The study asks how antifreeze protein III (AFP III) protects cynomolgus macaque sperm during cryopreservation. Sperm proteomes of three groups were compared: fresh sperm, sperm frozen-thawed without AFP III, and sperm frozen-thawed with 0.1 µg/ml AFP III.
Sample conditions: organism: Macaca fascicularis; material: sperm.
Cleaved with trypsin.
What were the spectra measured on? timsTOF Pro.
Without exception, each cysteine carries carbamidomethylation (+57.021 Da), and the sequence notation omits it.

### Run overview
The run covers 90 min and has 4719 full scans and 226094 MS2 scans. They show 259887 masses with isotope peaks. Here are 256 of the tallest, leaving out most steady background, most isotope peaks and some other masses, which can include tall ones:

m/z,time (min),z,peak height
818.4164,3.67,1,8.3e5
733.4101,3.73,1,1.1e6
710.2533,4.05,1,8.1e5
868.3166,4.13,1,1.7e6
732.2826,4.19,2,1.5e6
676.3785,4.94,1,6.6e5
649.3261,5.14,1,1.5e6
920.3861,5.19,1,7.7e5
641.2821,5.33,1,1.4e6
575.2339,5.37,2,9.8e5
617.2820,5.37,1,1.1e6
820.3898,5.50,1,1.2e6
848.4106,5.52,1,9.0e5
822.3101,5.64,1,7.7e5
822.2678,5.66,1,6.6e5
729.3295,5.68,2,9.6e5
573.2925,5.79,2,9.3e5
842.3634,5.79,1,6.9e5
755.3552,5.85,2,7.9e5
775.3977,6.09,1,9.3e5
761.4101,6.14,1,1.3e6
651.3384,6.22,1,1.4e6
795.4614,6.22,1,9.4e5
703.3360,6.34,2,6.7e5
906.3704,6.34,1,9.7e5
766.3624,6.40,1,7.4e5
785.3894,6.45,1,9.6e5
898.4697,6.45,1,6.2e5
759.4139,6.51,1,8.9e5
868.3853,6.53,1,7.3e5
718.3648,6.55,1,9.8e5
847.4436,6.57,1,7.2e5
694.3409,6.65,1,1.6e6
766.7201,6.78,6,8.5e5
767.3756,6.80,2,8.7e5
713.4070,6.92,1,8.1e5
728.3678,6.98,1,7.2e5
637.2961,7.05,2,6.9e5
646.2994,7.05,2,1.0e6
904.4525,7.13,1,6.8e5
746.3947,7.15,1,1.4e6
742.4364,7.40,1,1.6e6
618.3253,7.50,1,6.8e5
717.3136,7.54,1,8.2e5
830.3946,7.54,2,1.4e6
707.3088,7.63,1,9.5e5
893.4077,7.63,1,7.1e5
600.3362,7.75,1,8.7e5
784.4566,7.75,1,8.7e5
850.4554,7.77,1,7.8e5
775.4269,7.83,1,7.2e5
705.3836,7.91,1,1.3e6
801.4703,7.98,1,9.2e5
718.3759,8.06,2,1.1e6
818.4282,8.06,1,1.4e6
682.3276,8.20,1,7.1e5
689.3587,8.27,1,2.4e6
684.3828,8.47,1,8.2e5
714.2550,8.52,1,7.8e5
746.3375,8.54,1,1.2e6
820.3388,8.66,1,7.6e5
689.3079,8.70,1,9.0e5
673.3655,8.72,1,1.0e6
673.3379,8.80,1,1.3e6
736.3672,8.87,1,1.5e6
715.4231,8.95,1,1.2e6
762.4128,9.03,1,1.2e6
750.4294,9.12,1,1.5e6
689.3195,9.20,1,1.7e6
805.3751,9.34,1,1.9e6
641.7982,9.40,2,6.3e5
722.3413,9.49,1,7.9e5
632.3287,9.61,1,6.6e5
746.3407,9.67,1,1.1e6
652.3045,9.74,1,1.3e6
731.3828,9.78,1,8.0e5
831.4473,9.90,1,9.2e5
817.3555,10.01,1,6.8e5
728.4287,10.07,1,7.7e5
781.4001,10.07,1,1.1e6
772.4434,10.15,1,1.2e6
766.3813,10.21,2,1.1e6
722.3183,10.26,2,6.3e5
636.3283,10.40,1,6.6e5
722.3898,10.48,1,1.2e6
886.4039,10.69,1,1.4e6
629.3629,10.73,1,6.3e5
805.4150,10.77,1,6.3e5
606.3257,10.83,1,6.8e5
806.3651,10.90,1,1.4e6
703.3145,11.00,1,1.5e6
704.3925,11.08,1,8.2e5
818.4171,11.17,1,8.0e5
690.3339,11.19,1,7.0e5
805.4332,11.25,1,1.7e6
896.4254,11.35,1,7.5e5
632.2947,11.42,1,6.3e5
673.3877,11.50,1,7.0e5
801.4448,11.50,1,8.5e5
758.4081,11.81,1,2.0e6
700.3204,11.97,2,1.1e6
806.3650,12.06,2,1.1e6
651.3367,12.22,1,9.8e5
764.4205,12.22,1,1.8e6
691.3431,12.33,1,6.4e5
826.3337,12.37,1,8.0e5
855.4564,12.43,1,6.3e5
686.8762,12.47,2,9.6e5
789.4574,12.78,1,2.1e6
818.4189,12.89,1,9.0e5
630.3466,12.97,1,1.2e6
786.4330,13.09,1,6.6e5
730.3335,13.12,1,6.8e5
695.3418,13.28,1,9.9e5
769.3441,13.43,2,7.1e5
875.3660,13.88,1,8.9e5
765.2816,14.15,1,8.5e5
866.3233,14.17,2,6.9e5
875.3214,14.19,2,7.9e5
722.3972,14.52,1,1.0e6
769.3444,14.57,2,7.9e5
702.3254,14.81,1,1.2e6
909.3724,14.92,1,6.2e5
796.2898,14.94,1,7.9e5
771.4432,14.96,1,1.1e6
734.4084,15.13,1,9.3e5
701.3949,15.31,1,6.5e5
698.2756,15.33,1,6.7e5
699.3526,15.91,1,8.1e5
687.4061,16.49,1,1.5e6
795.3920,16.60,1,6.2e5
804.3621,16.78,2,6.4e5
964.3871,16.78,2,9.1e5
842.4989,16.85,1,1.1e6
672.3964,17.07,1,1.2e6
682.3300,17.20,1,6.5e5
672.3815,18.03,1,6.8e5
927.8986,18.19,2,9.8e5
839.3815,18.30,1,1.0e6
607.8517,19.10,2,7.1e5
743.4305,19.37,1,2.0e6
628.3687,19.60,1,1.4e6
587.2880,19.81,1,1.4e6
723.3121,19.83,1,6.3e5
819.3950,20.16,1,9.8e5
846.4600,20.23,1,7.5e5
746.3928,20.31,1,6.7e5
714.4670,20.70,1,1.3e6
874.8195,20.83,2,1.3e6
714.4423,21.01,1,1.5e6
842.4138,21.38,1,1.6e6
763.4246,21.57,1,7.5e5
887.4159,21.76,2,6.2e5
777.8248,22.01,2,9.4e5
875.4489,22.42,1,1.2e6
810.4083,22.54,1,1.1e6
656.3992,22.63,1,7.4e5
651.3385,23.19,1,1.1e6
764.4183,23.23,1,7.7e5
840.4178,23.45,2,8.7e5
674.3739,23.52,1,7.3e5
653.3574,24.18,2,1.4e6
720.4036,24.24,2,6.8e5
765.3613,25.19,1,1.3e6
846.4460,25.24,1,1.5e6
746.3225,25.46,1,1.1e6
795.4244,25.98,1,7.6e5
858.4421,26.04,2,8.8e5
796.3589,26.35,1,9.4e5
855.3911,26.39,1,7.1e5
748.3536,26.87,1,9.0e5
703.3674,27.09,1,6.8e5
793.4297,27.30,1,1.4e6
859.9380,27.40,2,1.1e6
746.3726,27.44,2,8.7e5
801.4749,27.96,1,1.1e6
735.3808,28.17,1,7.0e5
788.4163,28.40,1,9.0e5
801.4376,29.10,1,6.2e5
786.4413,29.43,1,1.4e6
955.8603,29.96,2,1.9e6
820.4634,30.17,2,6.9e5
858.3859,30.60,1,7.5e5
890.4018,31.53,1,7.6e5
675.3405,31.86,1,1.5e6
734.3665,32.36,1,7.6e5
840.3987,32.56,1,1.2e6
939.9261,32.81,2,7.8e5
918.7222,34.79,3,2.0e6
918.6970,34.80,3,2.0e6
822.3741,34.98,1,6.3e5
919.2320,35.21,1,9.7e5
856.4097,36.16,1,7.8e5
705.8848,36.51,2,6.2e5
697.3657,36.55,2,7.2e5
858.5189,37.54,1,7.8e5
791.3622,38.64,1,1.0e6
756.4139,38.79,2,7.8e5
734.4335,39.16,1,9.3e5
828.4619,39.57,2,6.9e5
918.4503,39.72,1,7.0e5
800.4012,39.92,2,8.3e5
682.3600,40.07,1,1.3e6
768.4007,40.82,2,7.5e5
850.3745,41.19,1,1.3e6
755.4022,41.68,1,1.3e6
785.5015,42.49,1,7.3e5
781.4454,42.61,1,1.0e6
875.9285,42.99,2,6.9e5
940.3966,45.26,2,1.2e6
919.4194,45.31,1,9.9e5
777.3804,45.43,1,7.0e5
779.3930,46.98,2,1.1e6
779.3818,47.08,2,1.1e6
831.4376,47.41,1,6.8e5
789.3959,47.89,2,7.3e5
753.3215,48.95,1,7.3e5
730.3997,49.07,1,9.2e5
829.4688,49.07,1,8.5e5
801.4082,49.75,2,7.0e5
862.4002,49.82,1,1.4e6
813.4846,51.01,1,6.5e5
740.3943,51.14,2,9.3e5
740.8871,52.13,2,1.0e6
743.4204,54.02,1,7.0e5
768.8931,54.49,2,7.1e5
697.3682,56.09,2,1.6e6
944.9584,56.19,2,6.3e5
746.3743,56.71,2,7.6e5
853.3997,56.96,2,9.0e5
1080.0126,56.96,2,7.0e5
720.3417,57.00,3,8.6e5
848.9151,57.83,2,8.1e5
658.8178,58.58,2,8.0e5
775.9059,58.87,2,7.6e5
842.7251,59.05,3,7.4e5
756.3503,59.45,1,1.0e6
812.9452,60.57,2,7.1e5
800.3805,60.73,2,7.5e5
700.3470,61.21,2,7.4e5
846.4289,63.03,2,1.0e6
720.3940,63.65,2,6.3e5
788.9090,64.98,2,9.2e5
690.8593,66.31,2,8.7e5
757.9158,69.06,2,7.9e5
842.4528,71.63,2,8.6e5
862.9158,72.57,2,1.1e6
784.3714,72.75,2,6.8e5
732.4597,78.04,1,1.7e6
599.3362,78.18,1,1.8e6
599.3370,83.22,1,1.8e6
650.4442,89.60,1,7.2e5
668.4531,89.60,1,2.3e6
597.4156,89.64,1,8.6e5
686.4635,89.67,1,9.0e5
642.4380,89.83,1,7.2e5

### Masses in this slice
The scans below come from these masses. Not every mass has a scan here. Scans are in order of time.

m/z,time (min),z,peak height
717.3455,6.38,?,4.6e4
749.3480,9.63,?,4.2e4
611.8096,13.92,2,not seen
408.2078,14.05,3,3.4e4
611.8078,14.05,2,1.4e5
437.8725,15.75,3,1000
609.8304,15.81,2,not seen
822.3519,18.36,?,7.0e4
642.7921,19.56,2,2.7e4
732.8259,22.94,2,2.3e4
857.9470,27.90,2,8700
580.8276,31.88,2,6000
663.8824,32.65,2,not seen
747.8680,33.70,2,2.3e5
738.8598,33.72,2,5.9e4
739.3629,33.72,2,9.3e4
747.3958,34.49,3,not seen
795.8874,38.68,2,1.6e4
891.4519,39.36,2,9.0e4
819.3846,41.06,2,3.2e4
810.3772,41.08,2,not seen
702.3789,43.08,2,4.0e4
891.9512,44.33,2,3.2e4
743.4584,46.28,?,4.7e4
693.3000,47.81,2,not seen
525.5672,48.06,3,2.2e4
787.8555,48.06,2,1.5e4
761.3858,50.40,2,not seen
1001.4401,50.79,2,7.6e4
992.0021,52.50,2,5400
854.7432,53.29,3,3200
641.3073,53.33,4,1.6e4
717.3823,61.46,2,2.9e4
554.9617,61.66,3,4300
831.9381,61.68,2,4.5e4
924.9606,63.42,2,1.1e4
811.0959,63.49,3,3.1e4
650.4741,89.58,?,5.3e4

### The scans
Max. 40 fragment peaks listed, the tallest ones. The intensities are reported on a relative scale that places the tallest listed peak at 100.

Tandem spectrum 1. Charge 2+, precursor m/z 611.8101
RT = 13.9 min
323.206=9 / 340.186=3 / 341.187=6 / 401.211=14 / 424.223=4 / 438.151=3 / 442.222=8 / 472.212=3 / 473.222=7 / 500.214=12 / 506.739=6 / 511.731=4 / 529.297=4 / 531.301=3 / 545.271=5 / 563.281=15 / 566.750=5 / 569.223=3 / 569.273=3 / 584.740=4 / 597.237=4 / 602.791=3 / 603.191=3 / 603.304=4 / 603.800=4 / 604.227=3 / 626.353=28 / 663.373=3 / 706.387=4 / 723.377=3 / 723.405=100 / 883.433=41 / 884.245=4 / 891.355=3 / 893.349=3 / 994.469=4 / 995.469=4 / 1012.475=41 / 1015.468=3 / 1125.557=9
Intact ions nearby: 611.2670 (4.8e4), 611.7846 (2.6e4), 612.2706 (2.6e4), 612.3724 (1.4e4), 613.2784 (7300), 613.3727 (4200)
Shortlist:
  PLECPPKPER (almost certain, 99%)
Matched peaks:
* 323.206 = PPK internal
* 340.186 = b3
* 401.211 = y3
* 442.222 = y7 2+
* 500.214 = b4
* 506.739 = y8 2+
* 529.297 = y4
* 563.281 = y9 2+
* 626.353 = y5
* 723.405 = y6
* 883.433 = y7
* 994.469 = y8-H2O
* 995.469 = y8-H2O 13C
* 1012.475 = y8
* 1125.557 = y9

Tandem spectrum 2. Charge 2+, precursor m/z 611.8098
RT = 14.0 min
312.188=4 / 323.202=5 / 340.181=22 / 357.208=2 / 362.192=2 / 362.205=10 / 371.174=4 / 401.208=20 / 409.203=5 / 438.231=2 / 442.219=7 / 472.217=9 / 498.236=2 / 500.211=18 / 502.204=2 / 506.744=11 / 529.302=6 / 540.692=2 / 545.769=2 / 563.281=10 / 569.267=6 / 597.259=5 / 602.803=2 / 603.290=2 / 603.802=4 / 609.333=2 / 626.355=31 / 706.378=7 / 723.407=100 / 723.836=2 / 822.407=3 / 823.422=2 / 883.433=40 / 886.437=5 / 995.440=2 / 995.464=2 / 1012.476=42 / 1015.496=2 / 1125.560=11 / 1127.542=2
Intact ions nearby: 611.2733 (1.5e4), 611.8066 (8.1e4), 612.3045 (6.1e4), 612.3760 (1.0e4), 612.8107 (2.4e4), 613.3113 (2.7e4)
The same precursor as scan 1 and at about the same time. The peaks in common include that scan's y5, y6, y7, y7 2+, y8, y8 2+, y9 and y9 2+.
Shortlist:
  PLECPPKPER (almost certain, 99%)
Matched peaks:
* 312.188 = a3
* 323.202 = PPK internal
* 340.181 = b3
* 362.205 = y6 2+
* 401.208 = y3
* 442.219 = y7 2+
* 472.217 = a4
* 500.211 = b4
* 506.744 = y8 2+
* 529.302 = y4
* 563.281 = y9 2+
* 569.267 = a5
* 597.259 = b5
* 602.803 = p-H2O 2+
* 603.290 = p-NH3 2+
* 609.333 = y5-NH3
* 626.355 = y5
* 706.378 = y6-NH3
* 723.407 = y6
* 822.407 = b7
* 883.433 = y7
* 995.440 = y8-NH3
* 1012.476 = y8
* 1125.560 = y9

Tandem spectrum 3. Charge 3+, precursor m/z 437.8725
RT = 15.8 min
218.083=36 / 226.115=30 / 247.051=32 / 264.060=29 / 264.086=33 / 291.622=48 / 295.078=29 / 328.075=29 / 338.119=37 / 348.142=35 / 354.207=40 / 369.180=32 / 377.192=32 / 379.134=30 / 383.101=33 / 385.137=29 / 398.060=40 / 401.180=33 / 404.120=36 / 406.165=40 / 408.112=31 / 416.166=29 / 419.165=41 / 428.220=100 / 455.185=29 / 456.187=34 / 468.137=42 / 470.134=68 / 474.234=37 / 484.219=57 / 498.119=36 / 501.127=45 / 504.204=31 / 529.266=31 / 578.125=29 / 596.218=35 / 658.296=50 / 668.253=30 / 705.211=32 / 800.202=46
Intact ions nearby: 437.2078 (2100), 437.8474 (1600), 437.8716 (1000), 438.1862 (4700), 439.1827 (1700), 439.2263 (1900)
Shortlist:
  TYEIFETSHGK (about even, 60%)
Matched peaks:
* 428.220 = y4
* 529.266 = y5

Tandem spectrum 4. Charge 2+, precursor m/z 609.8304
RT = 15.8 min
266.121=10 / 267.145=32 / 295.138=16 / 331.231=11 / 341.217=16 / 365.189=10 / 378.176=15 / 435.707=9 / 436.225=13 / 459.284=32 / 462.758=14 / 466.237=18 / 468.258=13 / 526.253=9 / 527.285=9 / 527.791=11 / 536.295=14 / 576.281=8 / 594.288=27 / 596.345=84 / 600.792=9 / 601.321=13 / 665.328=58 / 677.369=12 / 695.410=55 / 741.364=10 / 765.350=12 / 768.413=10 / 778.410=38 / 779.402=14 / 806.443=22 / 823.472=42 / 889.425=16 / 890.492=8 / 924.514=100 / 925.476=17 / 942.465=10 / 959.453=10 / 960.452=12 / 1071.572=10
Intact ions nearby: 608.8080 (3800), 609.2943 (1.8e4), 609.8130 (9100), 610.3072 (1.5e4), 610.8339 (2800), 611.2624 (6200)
Shortlist:
  FFTQVHQAIK (almost certain, 99%)
Matched peaks:
* 266.121 = HQ internal
* 267.145 = a2
* 295.138 = b2
* 331.231 = y3
* 365.189 = QVH internal
* 378.176 = b3-H2O
* 435.707 = b7-H2O 2+
* 436.225 = VHQA internal
* 459.284 = y4
* 462.758 = y8 2+
* 466.237 = TQVH internal
* 527.285 = y9-H2O 2+
* 527.791 = y9-H2O 2+ 13C
* 536.295 = y9 2+
* 596.345 = y5
* 601.321 = p-NH3 2+
* 695.410 = y6
* 806.443 = y7-NH3
* 823.472 = y7
* 924.514 = y8
* 959.453 = b8
* 960.452 = b8 13C
* 1071.572 = y9

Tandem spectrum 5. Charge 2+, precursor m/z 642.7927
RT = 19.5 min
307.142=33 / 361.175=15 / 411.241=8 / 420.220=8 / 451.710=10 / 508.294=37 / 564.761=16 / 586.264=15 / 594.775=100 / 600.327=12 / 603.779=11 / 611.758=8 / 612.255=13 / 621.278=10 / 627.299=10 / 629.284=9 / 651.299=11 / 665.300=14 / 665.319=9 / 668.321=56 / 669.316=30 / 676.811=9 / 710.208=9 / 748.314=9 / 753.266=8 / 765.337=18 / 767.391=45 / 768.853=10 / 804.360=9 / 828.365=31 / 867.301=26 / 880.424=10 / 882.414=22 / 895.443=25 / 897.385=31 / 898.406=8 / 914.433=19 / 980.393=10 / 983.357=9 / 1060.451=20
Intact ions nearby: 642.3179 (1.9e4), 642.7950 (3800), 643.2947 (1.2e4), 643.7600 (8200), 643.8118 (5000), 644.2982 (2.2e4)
Shortlist:
  GTACQVCPVHR (almost certain, 99%)
Matched peaks:
* 411.241 = y3
* 508.294 = y4
* 651.299 = y5-NH3
* 668.321 = y5
* 767.391 = y6
* 895.443 = y7

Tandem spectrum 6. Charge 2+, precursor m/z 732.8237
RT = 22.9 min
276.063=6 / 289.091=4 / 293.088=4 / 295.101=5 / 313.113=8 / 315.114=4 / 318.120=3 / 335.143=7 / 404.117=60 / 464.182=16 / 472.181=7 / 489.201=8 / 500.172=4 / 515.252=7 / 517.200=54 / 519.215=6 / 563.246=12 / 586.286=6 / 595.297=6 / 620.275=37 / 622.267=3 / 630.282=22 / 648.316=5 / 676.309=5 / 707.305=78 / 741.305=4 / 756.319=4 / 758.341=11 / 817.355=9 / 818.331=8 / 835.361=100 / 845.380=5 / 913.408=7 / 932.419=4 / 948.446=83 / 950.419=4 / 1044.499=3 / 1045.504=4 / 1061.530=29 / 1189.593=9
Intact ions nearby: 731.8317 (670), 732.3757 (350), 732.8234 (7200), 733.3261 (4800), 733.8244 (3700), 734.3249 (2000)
Shortlist:
  DCQILQSGVECR (almost certain, 99%)
Matched peaks:
* 276.063 = b2
* 289.091 = CQ internal
* 318.120 = y2-NH3
* 335.143 = y2
* 404.117 = b3
* 464.182 = y3
* 500.172 = b4-NH3
* 517.200 = b4
* 563.246 = y4
* 586.286 = y10-H2O 2+
* 595.297 = y10 2+
* 620.275 = y5
* 630.282 = b5
* 707.305 = y6
* 741.305 = b6-NH3
* 758.341 = b6
* 817.355 = y7-H2O
* 818.331 = y7-NH3
* 835.361 = y7
* 845.380 = b7
* 948.446 = y8
* 1044.499 = y9-NH3
* 1061.530 = y9
* 1189.593 = y10

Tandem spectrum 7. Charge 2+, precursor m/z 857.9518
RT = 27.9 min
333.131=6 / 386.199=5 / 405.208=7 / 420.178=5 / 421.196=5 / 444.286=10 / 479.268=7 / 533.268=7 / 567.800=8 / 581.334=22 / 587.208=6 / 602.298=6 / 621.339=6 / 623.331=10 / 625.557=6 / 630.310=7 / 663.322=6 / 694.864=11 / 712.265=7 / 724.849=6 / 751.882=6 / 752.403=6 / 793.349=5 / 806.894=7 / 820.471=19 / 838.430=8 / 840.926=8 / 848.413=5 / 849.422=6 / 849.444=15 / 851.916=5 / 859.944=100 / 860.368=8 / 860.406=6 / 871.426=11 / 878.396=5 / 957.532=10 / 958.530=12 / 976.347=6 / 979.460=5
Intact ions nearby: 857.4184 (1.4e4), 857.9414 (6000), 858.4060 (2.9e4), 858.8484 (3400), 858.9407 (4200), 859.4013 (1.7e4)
Shortlist:
  TLNFGPQHPAAHGVLR (more likely than not, 80%)
Matched peaks:
* 444.286 = y4
* 479.268 = y9 2+
* 533.268 = b5
* 820.471 = y8
* 849.444 = p-NH3 2+
* 878.396 = b8-NH3
* 957.532 = y9

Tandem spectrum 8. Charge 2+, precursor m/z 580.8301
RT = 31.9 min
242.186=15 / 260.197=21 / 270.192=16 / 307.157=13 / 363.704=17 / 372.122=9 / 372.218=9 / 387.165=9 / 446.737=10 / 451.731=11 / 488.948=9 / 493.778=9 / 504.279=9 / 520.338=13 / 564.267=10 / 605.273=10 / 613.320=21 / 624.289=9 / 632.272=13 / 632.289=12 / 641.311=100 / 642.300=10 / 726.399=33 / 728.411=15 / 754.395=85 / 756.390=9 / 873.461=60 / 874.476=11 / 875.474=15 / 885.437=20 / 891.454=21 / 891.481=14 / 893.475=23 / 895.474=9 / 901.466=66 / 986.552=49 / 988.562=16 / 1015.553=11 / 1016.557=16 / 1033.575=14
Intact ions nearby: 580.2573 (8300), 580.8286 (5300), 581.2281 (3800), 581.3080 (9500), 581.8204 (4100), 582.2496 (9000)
Shortlist:
  LRPGGCLFLK (about even, 60%)
Matched peaks:
* 242.186 = y2-H2O
* 260.197 = y2
* 270.192 = b2
* 613.320 = a6
* 624.289 = b6-NH3
* 641.311 = b6
* 754.395 = b7
* 891.481 = y8
* 901.466 = b8

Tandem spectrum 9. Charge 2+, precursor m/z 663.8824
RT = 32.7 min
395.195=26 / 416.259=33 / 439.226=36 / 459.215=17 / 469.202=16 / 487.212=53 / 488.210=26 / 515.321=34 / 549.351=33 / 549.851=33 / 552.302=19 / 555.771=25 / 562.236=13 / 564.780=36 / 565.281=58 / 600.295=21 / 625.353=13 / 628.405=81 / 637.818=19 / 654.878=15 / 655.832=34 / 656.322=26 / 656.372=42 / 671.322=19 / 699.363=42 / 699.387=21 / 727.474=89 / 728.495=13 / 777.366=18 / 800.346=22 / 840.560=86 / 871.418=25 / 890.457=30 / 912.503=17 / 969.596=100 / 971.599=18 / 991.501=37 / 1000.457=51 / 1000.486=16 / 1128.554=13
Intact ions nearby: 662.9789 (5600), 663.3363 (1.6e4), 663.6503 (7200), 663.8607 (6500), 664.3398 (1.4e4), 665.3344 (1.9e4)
Shortlist:
  NDKELVLVQLR (almost certain, 99%)
Matched peaks:
* 416.259 = y3
* 459.215 = a4
* 469.202 = b4-H2O
* 487.212 = b4
* 515.321 = y4
* 549.351 = y9 2+
* 549.851 = y9 2+ 13C
* 600.295 = b5
* 628.405 = y5
* 654.878 = p-H2O 2+
* 699.363 = b6
* 727.474 = y6
* 840.560 = y7
* 969.596 = y8

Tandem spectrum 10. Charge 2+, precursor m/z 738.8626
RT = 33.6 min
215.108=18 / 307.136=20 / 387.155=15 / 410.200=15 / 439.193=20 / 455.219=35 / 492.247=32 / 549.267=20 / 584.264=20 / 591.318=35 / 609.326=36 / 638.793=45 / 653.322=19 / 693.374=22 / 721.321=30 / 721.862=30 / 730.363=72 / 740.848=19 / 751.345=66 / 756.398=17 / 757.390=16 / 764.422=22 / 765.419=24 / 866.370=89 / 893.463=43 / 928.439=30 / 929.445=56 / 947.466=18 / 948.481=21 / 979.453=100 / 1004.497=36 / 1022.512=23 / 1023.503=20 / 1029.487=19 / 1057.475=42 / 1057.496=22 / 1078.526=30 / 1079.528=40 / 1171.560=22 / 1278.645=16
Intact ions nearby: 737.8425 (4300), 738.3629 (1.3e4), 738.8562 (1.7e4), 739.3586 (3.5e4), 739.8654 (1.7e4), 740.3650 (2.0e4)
Shortlist:
  T(-h2o)ASNVEEAFINTAK (less likely, 20%)
  TAS(-h2o)NVEEAFINTAK (less likely, 15%)
Positional isomers that this scan does not fully resolve.
Matched peaks, assuming the first:
* 455.219 = b5
* 584.264 = b6
* 764.422 = y7
* 893.463 = y8
* 1004.497 = y9-H2O
* 1022.512 = y9

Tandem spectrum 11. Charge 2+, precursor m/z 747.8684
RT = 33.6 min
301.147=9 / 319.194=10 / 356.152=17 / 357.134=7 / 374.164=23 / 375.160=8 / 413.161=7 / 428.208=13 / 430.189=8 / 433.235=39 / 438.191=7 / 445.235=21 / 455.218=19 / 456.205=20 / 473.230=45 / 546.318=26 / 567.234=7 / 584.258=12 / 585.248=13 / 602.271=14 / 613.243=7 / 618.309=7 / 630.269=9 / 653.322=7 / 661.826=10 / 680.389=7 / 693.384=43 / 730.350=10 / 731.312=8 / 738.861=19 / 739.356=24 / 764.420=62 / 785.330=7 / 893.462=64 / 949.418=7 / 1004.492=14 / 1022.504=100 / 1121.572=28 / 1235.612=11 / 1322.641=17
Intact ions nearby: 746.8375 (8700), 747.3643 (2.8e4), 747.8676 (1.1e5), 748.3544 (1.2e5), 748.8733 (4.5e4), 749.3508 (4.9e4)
Shortlist:
  TASNVEEAFINTAK (almost certain, 99%)
Matched peaks:
* 301.147 = SNV internal
* 319.194 = y3
* 356.152 = b4-H2O
* 357.134 = b4-NH3
* 374.164 = b4
* 430.189 = SNVE internal
* 433.235 = y4
* 445.235 = a5
* 455.218 = b5-H2O
* 456.205 = b5-NH3
* 473.230 = b5
* 546.318 = y5
* 584.258 = b6-H2O
* 585.248 = b6-NH3
* 602.271 = b6
* 618.309 = y11 2+
* 661.826 = y12 2+
* 693.384 = y6
* 731.312 = b7
* 738.861 = p-H2O 2+
* 739.356 = p-NH3 2+
* 764.420 = y7
* 893.462 = y8
* 949.418 = b9
* 1004.492 = y9-H2O
* 1022.504 = y9
* 1121.572 = y10
* 1235.612 = y11
* 1322.641 = y12

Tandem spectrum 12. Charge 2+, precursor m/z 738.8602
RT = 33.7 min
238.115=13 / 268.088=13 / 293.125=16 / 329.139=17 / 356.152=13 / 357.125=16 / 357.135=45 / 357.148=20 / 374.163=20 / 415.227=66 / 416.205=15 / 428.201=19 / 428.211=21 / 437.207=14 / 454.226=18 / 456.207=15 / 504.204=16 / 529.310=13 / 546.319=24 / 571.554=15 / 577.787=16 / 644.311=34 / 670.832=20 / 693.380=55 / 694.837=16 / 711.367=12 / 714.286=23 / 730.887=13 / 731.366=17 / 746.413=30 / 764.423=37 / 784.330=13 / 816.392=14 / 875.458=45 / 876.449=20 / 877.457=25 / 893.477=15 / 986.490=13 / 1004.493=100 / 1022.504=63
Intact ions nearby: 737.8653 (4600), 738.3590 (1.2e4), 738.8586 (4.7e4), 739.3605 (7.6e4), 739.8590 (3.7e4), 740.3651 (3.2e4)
Shortlist: not identified

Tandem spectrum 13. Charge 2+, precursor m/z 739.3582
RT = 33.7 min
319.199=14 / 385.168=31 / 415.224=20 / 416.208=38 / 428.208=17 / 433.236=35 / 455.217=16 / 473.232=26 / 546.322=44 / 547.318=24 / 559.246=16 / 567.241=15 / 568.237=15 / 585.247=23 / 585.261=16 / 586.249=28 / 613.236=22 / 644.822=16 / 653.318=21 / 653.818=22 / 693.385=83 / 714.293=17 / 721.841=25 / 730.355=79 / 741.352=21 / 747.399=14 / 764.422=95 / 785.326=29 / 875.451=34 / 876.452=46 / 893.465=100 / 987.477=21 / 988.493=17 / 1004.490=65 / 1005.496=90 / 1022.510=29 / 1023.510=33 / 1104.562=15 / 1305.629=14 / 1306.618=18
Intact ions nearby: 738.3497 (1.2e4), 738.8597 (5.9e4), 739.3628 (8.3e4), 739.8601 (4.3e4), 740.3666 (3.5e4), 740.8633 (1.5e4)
Shortlist: unassigned

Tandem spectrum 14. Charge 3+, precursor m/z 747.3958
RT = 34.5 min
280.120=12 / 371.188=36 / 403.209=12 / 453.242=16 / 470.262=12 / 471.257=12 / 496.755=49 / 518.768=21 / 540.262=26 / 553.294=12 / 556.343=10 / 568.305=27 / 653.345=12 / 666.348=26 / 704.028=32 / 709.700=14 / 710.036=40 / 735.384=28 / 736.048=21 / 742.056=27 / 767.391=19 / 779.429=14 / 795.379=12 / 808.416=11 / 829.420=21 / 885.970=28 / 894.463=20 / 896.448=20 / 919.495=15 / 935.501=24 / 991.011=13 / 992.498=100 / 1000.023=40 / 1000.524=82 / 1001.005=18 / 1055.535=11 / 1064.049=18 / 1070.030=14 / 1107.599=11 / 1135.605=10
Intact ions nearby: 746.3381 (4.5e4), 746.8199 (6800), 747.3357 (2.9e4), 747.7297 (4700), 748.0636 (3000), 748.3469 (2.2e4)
Shortlist:
  IQEVLSTHQVLPQNIHPMR (almost certain, 99%)
Matched peaks:
* 371.188 = b3
* 403.209 = y3
* 453.242 = LPQN internal
* 470.262 = b4
* 496.755 = y8 2+
* 518.768 = b9 2+
* 540.262 = y4
* 553.294 = y9 2+
* 568.305 = b10 2+
* 653.345 = y5
* 709.700 = y18 3+
* 735.384 = y12 2+
* 767.391 = y6
* 829.420 = y14 2+
* 885.970 = y15 2+
* 919.495 = b16 2+
* 935.501 = y16 2+
* 991.011 = y17-H2O 2+
* 992.498 = y8
* 1000.023 = y17 2+
* 1000.524 = y17 2+ 13C
* 1055.535 = y18-NH3 2+
* 1064.049 = y18 2+
* 1107.599 = a10
* 1135.605 = b10

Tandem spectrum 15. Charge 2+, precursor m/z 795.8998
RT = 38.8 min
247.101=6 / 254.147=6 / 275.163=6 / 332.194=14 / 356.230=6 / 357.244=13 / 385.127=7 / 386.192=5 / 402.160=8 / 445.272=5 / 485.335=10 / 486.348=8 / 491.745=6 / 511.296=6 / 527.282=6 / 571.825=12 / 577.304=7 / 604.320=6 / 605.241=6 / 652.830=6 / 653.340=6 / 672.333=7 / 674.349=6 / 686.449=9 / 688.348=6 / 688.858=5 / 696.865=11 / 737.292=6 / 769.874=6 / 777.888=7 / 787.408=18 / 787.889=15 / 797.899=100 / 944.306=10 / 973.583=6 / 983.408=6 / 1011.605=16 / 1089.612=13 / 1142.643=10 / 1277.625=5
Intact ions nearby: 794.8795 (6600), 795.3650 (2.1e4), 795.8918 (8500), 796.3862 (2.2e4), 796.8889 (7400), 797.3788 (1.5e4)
Shortlist:
  TNADTDGMVKILGQK (highly likely, 90%)
Matched peaks:
* 332.194 = y3
* 385.127 = b4-NH3
* 402.160 = b4
* 445.272 = y4
* 686.449 = y6
* 787.408 = p-NH3 2+
* 973.583 = y9

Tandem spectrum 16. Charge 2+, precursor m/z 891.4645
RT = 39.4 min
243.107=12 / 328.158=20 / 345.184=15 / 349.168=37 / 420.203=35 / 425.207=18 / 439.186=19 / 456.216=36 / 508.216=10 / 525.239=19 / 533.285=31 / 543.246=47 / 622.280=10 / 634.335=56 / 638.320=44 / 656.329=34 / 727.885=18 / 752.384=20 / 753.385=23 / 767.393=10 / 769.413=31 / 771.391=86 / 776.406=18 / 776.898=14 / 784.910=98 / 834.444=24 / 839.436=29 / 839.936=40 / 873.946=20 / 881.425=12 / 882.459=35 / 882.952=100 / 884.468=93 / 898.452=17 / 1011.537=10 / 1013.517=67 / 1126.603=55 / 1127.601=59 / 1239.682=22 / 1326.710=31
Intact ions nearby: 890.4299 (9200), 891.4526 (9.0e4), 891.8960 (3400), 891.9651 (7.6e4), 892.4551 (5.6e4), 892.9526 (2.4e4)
Shortlist:
  NVNQSLLELHTLASDK (almost certain, 99%)
Matched peaks:
* 243.107 = NQ internal
* 328.158 = b3
* 349.168 = y3
* 420.203 = y4
* 439.186 = b4-NH3
* 456.216 = b4
* 525.239 = b5-H2O
* 533.285 = y5
* 543.246 = b5
* 634.335 = y6
* 638.320 = b6-H2O
* 656.329 = b6
* 727.885 = y13 2+
* 752.384 = b7-NH3
* 753.385 = y7-H2O
* 769.413 = b7
* 771.391 = y7
* 784.910 = y14 2+
* 834.444 = y15 2+
* 881.425 = b8-NH3
* 882.459 = p-H2O 2+
* 882.952 = p-NH3 2+
* 884.468 = y8
* 898.452 = b8
* 1011.537 = b9
* 1013.517 = y9
* 1126.603 = y10
* 1127.601 = y10 13C
* 1239.682 = y11
* 1326.710 = y12

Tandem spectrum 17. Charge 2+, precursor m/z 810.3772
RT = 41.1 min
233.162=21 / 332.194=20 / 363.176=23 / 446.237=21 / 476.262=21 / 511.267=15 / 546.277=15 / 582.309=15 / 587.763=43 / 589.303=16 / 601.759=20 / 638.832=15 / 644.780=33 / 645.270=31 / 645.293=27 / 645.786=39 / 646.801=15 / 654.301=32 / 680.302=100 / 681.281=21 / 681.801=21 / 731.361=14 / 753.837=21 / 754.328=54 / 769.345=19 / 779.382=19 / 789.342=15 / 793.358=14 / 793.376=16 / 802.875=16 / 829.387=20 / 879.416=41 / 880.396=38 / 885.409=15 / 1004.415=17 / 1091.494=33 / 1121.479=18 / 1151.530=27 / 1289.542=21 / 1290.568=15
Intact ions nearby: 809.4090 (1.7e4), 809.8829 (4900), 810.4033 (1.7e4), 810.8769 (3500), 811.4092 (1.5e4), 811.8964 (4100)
Shortlist:
  IFANT(-h2o)PDSGCVLGMR (highly likely, 90%)
Matched peaks:
* 233.162 = a2
* 332.194 = b3
* 363.176 = y3
* 446.237 = b4
* 476.262 = y4
* 511.267 = b5-H2O
* 587.763 = y11 2+
* 644.780 = y12 2+
* 680.302 = y13 2+
* 753.837 = y14 2+
* 879.416 = y8
* 885.409 = b9
* 1091.494 = y10

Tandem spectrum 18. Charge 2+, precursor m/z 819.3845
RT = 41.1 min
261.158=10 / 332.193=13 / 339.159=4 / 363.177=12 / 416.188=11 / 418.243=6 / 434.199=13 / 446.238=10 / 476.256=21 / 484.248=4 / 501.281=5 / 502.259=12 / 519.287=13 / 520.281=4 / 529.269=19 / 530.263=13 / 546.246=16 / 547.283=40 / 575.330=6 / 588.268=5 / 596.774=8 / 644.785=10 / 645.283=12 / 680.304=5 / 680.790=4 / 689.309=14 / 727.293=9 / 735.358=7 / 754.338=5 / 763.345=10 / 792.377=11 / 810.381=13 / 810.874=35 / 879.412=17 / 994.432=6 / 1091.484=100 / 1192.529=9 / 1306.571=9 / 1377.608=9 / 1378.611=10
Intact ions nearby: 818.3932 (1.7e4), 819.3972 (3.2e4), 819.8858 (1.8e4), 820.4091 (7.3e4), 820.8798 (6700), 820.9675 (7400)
Relative to scan 17, the neutral mass is about 18.01 Da heavier. The peaks in common include scan 17's b3, b4, y3, y4, y8 and y10. Moved by the same mass, divided by the ion's charge: scan 17's y11 2+ to 596.774, y13 2+ to 689.309.
Shortlist:
  IFANTPDSGCVLGMR (almost certain, 99%)
Matched peaks:
* 261.158 = b2
* 332.193 = b3
* 363.177 = y3
* 418.243 = a4
* 434.199 = FANT internal
* 446.238 = b4
* 476.256 = y4
* 519.287 = a5
* 529.269 = b5-H2O
* 546.246 = y10 2+
* 547.283 = b5
* 575.330 = y5
* 596.774 = y11 2+
* 644.785 = y12-H2O 2+
* 645.283 = y12-NH3 2+
* 680.304 = y13-H2O 2+
* 680.790 = y13-NH3 2+
* 689.309 = y13 2+
* 735.358 = y6
* 792.377 = y7
* 810.381 = p-H2O 2+
* 810.874 = p-NH3 2+
* 879.412 = y8
* 994.432 = y9
* 1091.484 = y10
* 1192.529 = y11
* 1306.571 = y12
* 1377.608 = y13
* 1378.611 = y13 13C

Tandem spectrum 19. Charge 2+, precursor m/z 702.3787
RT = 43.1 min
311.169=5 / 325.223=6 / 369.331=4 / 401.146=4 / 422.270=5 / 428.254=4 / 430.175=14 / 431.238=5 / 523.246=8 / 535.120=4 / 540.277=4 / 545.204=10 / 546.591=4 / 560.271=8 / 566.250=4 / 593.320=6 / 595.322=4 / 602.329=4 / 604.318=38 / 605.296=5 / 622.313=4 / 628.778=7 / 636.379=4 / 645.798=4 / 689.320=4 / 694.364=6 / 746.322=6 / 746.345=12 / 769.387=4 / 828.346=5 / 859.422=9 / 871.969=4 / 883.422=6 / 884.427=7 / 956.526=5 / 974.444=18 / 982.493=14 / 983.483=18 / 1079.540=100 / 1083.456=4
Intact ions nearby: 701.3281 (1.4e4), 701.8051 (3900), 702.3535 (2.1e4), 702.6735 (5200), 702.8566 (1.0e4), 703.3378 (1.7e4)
Shortlist:
  PVKPVNFVSSSSR (almost certain, 99%)
Matched peaks:
* 311.169 = PVN internal
* 325.223 = b3
* 422.270 = b4
* 523.246 = y5
* 540.277 = y10 2+
* 595.322 = y11-H2O 2+
* 604.318 = y11 2+
* 605.296 = y6-NH3
* 622.313 = y6
* 769.387 = y7
* 883.422 = y8
* 982.493 = y9
* 1079.540 = y10

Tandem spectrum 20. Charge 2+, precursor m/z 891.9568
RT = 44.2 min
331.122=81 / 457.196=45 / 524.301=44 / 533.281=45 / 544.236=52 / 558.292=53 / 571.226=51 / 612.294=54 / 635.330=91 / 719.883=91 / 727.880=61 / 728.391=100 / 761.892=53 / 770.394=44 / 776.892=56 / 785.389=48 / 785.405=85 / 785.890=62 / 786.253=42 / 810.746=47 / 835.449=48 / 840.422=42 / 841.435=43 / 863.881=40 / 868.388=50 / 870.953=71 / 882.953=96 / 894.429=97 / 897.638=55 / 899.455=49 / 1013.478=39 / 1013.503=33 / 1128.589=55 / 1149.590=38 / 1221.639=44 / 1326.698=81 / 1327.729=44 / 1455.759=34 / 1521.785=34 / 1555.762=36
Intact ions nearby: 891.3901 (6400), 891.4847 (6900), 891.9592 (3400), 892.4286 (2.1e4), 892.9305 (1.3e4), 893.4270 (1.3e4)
Relative to scan 16, this peptide measures about 0.98 Da heavier. Moved by the same mass, divided by the ion's charge: scan 16's b4 to 457.196, b5 to 544.236, b7 to 770.394, b8 to 899.455, y13 2+ to 728.391.
Shortlist:
  NVNQ(deam)SLLELHTLASDK (highly likely, 95%)
Matched peaks:
* 331.122 = NQ(deam)S internal
* 457.196 = b4
* 544.236 = b5
* 719.883 = y13-NH3 2+
* 728.391 = y13 2+
* 770.394 = b7
* 776.892 = y14-NH3 2+
* 785.405 = y14 2+
* 882.953 = p-H2O 2+
* 899.455 = b8
* 1149.590 = b10
* 1455.759 = y13
* 1521.785 = b14

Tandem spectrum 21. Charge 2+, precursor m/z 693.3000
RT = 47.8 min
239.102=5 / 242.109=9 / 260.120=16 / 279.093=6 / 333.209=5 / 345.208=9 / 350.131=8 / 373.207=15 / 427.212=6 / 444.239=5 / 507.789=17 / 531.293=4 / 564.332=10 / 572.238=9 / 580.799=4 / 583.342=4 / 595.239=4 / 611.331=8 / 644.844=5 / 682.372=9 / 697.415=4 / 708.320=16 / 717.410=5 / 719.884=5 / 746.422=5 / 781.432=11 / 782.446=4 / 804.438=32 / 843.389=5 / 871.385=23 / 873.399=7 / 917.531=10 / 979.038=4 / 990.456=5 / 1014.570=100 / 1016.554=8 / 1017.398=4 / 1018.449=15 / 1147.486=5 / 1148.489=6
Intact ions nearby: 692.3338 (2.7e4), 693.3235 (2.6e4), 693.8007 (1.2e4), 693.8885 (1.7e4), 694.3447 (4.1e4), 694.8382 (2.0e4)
Shortlist:
  LHDGGLDYFEGY (more likely than not, 80%)
Matched peaks:
* 239.102 = y2
* 350.131 = y3-H2O
* 708.320 = b7
* 843.389 = a8
* 871.385 = b8
* 990.456 = a9
* 1018.449 = b9
* 1147.486 = b10
* 1148.489 = b10 13C

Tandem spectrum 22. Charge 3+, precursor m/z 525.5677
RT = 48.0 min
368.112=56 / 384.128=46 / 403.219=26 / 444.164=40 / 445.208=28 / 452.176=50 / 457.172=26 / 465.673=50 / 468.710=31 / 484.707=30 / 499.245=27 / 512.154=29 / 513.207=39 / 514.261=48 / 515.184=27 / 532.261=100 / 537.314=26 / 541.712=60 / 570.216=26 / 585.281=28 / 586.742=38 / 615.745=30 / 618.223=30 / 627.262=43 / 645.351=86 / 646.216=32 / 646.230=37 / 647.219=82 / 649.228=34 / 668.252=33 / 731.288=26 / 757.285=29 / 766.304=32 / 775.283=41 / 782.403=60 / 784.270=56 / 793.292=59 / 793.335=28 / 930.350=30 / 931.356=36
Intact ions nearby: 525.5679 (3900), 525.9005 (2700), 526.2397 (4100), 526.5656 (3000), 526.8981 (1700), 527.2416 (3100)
Shortlist:
  FDDHMFHIEGAQK (highly likely, 90%)
Matched peaks:
* 384.128 = DHM internal
* 514.261 = y5-H2O
* 515.184 = b4
* 586.742 = b9 2+
* 645.351 = y6
* 646.230 = b5
* 775.283 = b6-H2O
* 782.403 = y7
* 793.292 = b6
* 930.350 = b7

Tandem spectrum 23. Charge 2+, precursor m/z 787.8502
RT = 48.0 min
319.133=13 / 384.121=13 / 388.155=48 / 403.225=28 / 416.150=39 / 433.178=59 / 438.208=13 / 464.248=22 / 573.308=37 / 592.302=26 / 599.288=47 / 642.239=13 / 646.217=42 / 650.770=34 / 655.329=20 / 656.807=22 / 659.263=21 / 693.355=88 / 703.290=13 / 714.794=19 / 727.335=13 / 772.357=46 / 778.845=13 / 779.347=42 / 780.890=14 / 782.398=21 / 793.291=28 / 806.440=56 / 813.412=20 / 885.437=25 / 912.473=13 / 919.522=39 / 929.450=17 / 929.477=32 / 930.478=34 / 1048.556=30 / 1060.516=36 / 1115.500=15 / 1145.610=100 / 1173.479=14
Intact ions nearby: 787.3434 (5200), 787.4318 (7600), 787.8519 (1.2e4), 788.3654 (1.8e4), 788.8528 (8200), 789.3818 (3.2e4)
Same neutral mass as scan 22, in a different charge state and at about the same time. Recurring here: that scan's b5, b6 and y7.
Shortlist:
  FDDHMFHIEGAQK (almost certain, 99%)
Matched peaks:
* 388.155 = b6-H2O 2+
* 403.225 = y4
* 599.288 = y10 2+
* 646.217 = b5
* 650.770 = b11 2+
* 656.807 = y11 2+
* 714.794 = b12 2+
* 778.845 = p-H2O 2+
* 779.347 = p-NH3 2+
* 782.398 = y7
* 793.291 = b6
* 912.473 = y8-NH3
* 929.477 = y8
* 930.478 = y8 13C
* 1060.516 = y9

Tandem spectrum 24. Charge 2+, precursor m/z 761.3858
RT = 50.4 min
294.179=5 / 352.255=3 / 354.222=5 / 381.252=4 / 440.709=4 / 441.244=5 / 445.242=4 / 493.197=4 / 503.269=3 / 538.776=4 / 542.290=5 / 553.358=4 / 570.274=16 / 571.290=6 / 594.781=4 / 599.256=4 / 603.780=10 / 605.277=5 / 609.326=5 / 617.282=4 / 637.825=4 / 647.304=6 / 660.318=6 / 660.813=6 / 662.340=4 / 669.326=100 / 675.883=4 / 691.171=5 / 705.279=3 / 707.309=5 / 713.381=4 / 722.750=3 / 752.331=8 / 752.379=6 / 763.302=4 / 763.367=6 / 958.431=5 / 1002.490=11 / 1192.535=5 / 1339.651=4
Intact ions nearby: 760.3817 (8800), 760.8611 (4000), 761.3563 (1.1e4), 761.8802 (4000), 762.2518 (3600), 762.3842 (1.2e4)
Shortlist:
  AIPTHETVMTFFK (almost certain, 99%)
Matched peaks:
* 294.179 = y2
* 441.244 = y3
* 542.290 = y4
* 570.274 = y9 2+
* 660.318 = y11-H2O 2+
* 660.813 = y11-NH3 2+
* 669.326 = y11 2+
* 752.379 = p-H2O 2+
* 1002.490 = y8

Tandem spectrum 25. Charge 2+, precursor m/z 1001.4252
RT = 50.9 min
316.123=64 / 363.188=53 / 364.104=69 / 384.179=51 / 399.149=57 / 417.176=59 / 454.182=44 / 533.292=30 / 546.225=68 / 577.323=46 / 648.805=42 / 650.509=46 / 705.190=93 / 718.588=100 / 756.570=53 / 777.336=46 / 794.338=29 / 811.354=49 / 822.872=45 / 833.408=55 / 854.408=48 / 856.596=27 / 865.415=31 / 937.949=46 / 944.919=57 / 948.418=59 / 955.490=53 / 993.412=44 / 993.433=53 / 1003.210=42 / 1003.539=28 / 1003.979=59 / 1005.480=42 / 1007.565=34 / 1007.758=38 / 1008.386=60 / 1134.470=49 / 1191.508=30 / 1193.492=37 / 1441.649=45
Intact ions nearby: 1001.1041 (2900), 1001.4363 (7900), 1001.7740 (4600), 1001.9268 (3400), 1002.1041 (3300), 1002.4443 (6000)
Shortlist:
  NAETFTFHADMCTLSEK (about even, 55%)
Matched peaks:
* 363.188 = y3
* 399.149 = b4-NH3
* 546.225 = b5-NH3
* 577.323 = y5
* 794.338 = b7-NH3
* 811.354 = b7
* 948.418 = b8
* 1134.470 = b10
* 1191.508 = y10

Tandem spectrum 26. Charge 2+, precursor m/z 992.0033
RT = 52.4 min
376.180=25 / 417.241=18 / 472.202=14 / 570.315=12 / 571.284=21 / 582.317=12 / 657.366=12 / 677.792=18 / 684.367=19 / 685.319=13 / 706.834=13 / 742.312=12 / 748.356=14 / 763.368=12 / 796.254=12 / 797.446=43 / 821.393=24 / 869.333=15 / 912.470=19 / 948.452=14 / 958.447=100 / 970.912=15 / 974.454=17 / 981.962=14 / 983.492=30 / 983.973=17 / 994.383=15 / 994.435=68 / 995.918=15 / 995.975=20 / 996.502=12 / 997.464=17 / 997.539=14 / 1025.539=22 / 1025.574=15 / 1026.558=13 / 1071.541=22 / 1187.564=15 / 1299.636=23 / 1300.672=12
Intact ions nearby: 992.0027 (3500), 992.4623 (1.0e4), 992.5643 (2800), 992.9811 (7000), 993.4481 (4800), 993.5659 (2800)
Shortlist:
  GQGASAVLLDLPNSGGEAQAK (more likely than not, 80%)
Matched peaks:
* 417.241 = y4
* 571.284 = b7
* 684.367 = b8
* 797.446 = b9
* 912.470 = b10
* 958.447 = y10
* 983.492 = p-NH3 2+
* 1025.574 = b11
* 1071.541 = y11
* 1299.636 = y13

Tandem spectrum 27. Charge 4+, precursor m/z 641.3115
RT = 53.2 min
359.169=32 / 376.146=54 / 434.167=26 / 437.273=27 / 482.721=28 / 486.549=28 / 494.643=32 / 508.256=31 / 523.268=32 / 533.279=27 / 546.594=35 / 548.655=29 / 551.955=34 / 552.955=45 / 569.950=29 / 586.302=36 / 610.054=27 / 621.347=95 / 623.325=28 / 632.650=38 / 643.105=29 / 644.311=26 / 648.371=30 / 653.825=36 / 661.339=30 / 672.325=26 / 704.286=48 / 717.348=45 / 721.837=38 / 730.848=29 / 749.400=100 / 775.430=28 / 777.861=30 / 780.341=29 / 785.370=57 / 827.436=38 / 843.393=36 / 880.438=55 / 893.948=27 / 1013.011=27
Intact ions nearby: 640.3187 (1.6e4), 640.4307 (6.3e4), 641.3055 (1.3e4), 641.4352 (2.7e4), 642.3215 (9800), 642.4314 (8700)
Shortlist:
  PYDYGALEPHINAQIMQLHHSK (highly likely, 90%)
Matched peaks:
* 376.146 = b3
* 508.256 = y4
* 533.279 = PHINA internal
* 551.955 = y14 3+
* 621.347 = y5
* 653.825 = y11 2+
* 661.339 = PHINAQ internal
* 749.400 = y6
* 780.341 = b7
* 785.370 = b14 2+
* 827.436 = y14 2+
* 880.438 = y7

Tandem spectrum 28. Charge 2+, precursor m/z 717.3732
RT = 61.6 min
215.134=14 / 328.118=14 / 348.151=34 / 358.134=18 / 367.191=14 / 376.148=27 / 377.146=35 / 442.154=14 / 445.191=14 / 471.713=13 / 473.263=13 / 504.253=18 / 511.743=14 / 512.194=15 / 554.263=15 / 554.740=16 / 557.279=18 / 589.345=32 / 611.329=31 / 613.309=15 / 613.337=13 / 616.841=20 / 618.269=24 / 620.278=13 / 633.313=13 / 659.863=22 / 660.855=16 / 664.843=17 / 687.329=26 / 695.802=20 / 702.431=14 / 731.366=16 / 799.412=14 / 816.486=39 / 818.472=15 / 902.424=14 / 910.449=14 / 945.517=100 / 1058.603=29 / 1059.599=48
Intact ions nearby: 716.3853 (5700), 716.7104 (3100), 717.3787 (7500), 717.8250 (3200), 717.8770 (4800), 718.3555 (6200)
Shortlist:
  DPYLENLDTIIK (almost certain, 99%)
Matched peaks:
* 348.151 = a3
* 358.134 = b3-H2O
* 376.148 = b3
* 473.263 = y8 2+
* 589.345 = y5
* 611.329 = y10 2+
* 618.269 = b5
* 659.863 = y11 2+
* 702.431 = y6
* 816.486 = y7
* 945.517 = y8
* 1058.603 = y9

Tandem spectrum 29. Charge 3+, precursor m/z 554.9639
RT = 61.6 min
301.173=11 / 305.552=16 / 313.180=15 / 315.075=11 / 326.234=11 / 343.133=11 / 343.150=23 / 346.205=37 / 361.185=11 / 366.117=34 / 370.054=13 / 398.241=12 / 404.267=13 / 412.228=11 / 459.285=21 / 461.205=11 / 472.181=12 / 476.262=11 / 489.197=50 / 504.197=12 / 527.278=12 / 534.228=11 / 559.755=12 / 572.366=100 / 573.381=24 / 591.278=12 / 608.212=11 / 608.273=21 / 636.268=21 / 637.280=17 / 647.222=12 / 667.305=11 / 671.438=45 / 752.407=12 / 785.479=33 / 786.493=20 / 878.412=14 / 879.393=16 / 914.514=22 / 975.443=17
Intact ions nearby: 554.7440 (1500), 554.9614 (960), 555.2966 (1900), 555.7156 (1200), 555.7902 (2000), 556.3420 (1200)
Shortlist:
  LASCGFLENVILAQK (highly likely, 90%)
Matched peaks:
* 346.205 = y3
* 459.285 = y4
* 572.366 = y5
* 636.268 = b6
* 671.438 = y6
* 785.479 = y7
* 878.412 = b8
* 914.514 = y8

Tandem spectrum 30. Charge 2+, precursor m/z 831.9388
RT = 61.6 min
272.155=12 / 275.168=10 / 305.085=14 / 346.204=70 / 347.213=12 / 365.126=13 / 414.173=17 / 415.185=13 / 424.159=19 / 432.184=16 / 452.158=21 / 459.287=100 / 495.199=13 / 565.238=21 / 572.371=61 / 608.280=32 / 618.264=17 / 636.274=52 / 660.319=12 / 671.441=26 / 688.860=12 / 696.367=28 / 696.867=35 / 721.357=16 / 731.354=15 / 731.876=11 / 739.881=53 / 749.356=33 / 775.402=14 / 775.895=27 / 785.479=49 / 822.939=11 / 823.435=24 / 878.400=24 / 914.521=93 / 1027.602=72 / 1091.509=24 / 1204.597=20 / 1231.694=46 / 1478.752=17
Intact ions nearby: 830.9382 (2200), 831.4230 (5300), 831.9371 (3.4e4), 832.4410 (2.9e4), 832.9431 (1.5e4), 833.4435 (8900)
Same neutral mass as scan 29, in a different charge state and at about the same time. The peaks in common include scan 29's b6, b8, y3, y4, y5, y6, y7 and y8.
Shortlist:
  LASCGFLENVILAQK (almost certain, 99%)
Matched peaks:
* 272.155 = b3
* 275.168 = y2
* 346.204 = y3
* 365.126 = CGF internal
* 414.173 = b4-H2O
* 432.184 = b4
* 452.158 = SCGF internal
* 459.287 = y4
* 572.371 = y5
* 608.280 = a6
* 618.264 = b6-H2O
* 636.274 = b6
* 671.441 = y6
* 696.367 = y12 2+
* 696.867 = y12 2+ 13C
* 731.354 = b7-H2O
* 739.881 = y13 2+
* 749.356 = b7
* 775.402 = y14 2+
* 785.479 = y7
* 822.939 = p-H2O 2+
* 823.435 = p-NH3 2+
* 878.400 = b8
* 914.521 = y8
* 1027.602 = y9
* 1091.509 = b10
* 1204.597 = b11
* 1231.694 = y11
* 1478.752 = y13

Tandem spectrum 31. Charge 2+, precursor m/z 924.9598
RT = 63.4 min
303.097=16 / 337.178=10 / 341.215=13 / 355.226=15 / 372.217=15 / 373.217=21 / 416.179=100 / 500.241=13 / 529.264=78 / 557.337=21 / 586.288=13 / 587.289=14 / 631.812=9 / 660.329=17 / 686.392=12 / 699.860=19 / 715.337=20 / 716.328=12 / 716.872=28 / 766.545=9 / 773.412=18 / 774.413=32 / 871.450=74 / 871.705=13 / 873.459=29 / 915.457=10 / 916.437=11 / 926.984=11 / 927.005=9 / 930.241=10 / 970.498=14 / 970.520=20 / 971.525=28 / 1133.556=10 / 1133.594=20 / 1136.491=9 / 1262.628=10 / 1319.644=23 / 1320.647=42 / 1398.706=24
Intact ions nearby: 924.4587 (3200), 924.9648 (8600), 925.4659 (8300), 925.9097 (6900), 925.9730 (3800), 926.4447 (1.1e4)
Shortlist:
  (carb)-MELLGEYVGQEGKPQK (more likely than not, 80%)
Matched peaks:
* 372.217 = y3
* 557.337 = y5
* 587.289 = b5
* 631.812 = y11 2+
* 660.329 = y12 2+
* 686.392 = y6
* 716.328 = b6
* 716.872 = y13 2+
* 773.412 = y14 2+
* 871.450 = y8
* 916.437 = p-NH3 2+
* 970.520 = y9
* 1133.594 = y10
* 1262.628 = y11
* 1319.644 = y12

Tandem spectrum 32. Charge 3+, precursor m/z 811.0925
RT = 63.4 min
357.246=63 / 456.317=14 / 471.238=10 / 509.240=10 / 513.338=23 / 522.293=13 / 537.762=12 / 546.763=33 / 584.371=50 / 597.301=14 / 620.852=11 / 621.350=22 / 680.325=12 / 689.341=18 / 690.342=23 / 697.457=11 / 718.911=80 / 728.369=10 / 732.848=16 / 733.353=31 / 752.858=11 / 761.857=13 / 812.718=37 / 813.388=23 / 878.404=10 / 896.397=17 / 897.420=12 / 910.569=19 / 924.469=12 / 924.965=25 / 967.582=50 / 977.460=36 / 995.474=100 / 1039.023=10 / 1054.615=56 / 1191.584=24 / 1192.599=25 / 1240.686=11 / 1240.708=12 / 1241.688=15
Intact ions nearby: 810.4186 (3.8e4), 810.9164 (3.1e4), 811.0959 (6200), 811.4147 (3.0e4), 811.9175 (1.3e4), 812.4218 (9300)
Shortlist:
  ILGEHGDSSVPVWSGVNIAGVPLK (almost certain, 99%)
Matched peaks:
* 357.246 = y3
* 456.317 = y4
* 513.338 = y5
* 537.762 = b11-H2O 2+
* 546.763 = b11 2+
* 584.371 = y6
* 620.852 = y12 2+
* 680.325 = b13-H2O 2+
* 689.341 = b13 2+
* 697.457 = y7
* 718.911 = y14 2+
* 732.848 = b14 2+
* 878.404 = b9-H2O
* 896.397 = b9
* 910.569 = y9
* 924.469 = b18 2+
* 924.965 = b18 2+ 13C
* 967.582 = y10
* 977.460 = b10-H2O
* 995.474 = b10
* 1054.615 = y11
* 1191.584 = b12
* 1240.708 = y12

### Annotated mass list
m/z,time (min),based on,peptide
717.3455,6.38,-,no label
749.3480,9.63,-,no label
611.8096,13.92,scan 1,PLECPPKPER
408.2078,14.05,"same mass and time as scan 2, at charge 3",PLECPPKPER
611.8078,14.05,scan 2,PLECPPKPER
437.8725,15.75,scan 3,TYEIFETSHGK (uncertain)
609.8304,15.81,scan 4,FFTQVHQAIK
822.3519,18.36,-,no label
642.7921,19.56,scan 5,GTACQVCPVHR
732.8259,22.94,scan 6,DCQILQSGVECR
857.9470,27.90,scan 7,TLNFGPQHPAAHGVLR (uncertain)
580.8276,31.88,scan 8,LRPGGCLFLK (uncertain)
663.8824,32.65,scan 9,NDKELVLVQLR
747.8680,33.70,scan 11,TASNVEEAFINTAK
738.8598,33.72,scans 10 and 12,T(-h2o)ASNVEEAFINTAK (only a guess)
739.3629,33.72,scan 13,no label
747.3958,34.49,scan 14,IQEVLSTHQVLPQNIHPMR
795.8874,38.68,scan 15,TNADTDGMVKILGQK
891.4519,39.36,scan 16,NVNQSLLELHTLASDK
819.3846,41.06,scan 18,IFANTPDSGCVLGMR
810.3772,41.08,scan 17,IFANT(-h2o)PDSGCVLGMR
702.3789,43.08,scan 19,PVKPVNFVSSSSR
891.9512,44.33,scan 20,NVNQ(deam)SLLELHTLASDK
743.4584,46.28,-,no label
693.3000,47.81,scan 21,LHDGGLDYFEGY (uncertain)
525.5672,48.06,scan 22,FDDHMFHIEGAQK
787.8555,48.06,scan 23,FDDHMFHIEGAQK
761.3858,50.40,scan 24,AIPTHETVMTFFK
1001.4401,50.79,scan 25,NAETFTFHADMCTLSEK (uncertain)
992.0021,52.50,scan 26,GQGASAVLLDLPNSGGEAQAK (uncertain)
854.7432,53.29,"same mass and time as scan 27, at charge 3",PYDYGALEPHINAQIMQLHHSK
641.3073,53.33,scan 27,PYDYGALEPHINAQIMQLHHSK
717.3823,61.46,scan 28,DPYLENLDTIIK
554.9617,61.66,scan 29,LASCGFLENVILAQK
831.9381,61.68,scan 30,LASCGFLENVILAQK
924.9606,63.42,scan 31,(carb)-MELLGEYVGQEGKPQK (uncertain)
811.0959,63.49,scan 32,ILGEHGDSSVPVWSGVNIAGVPLK
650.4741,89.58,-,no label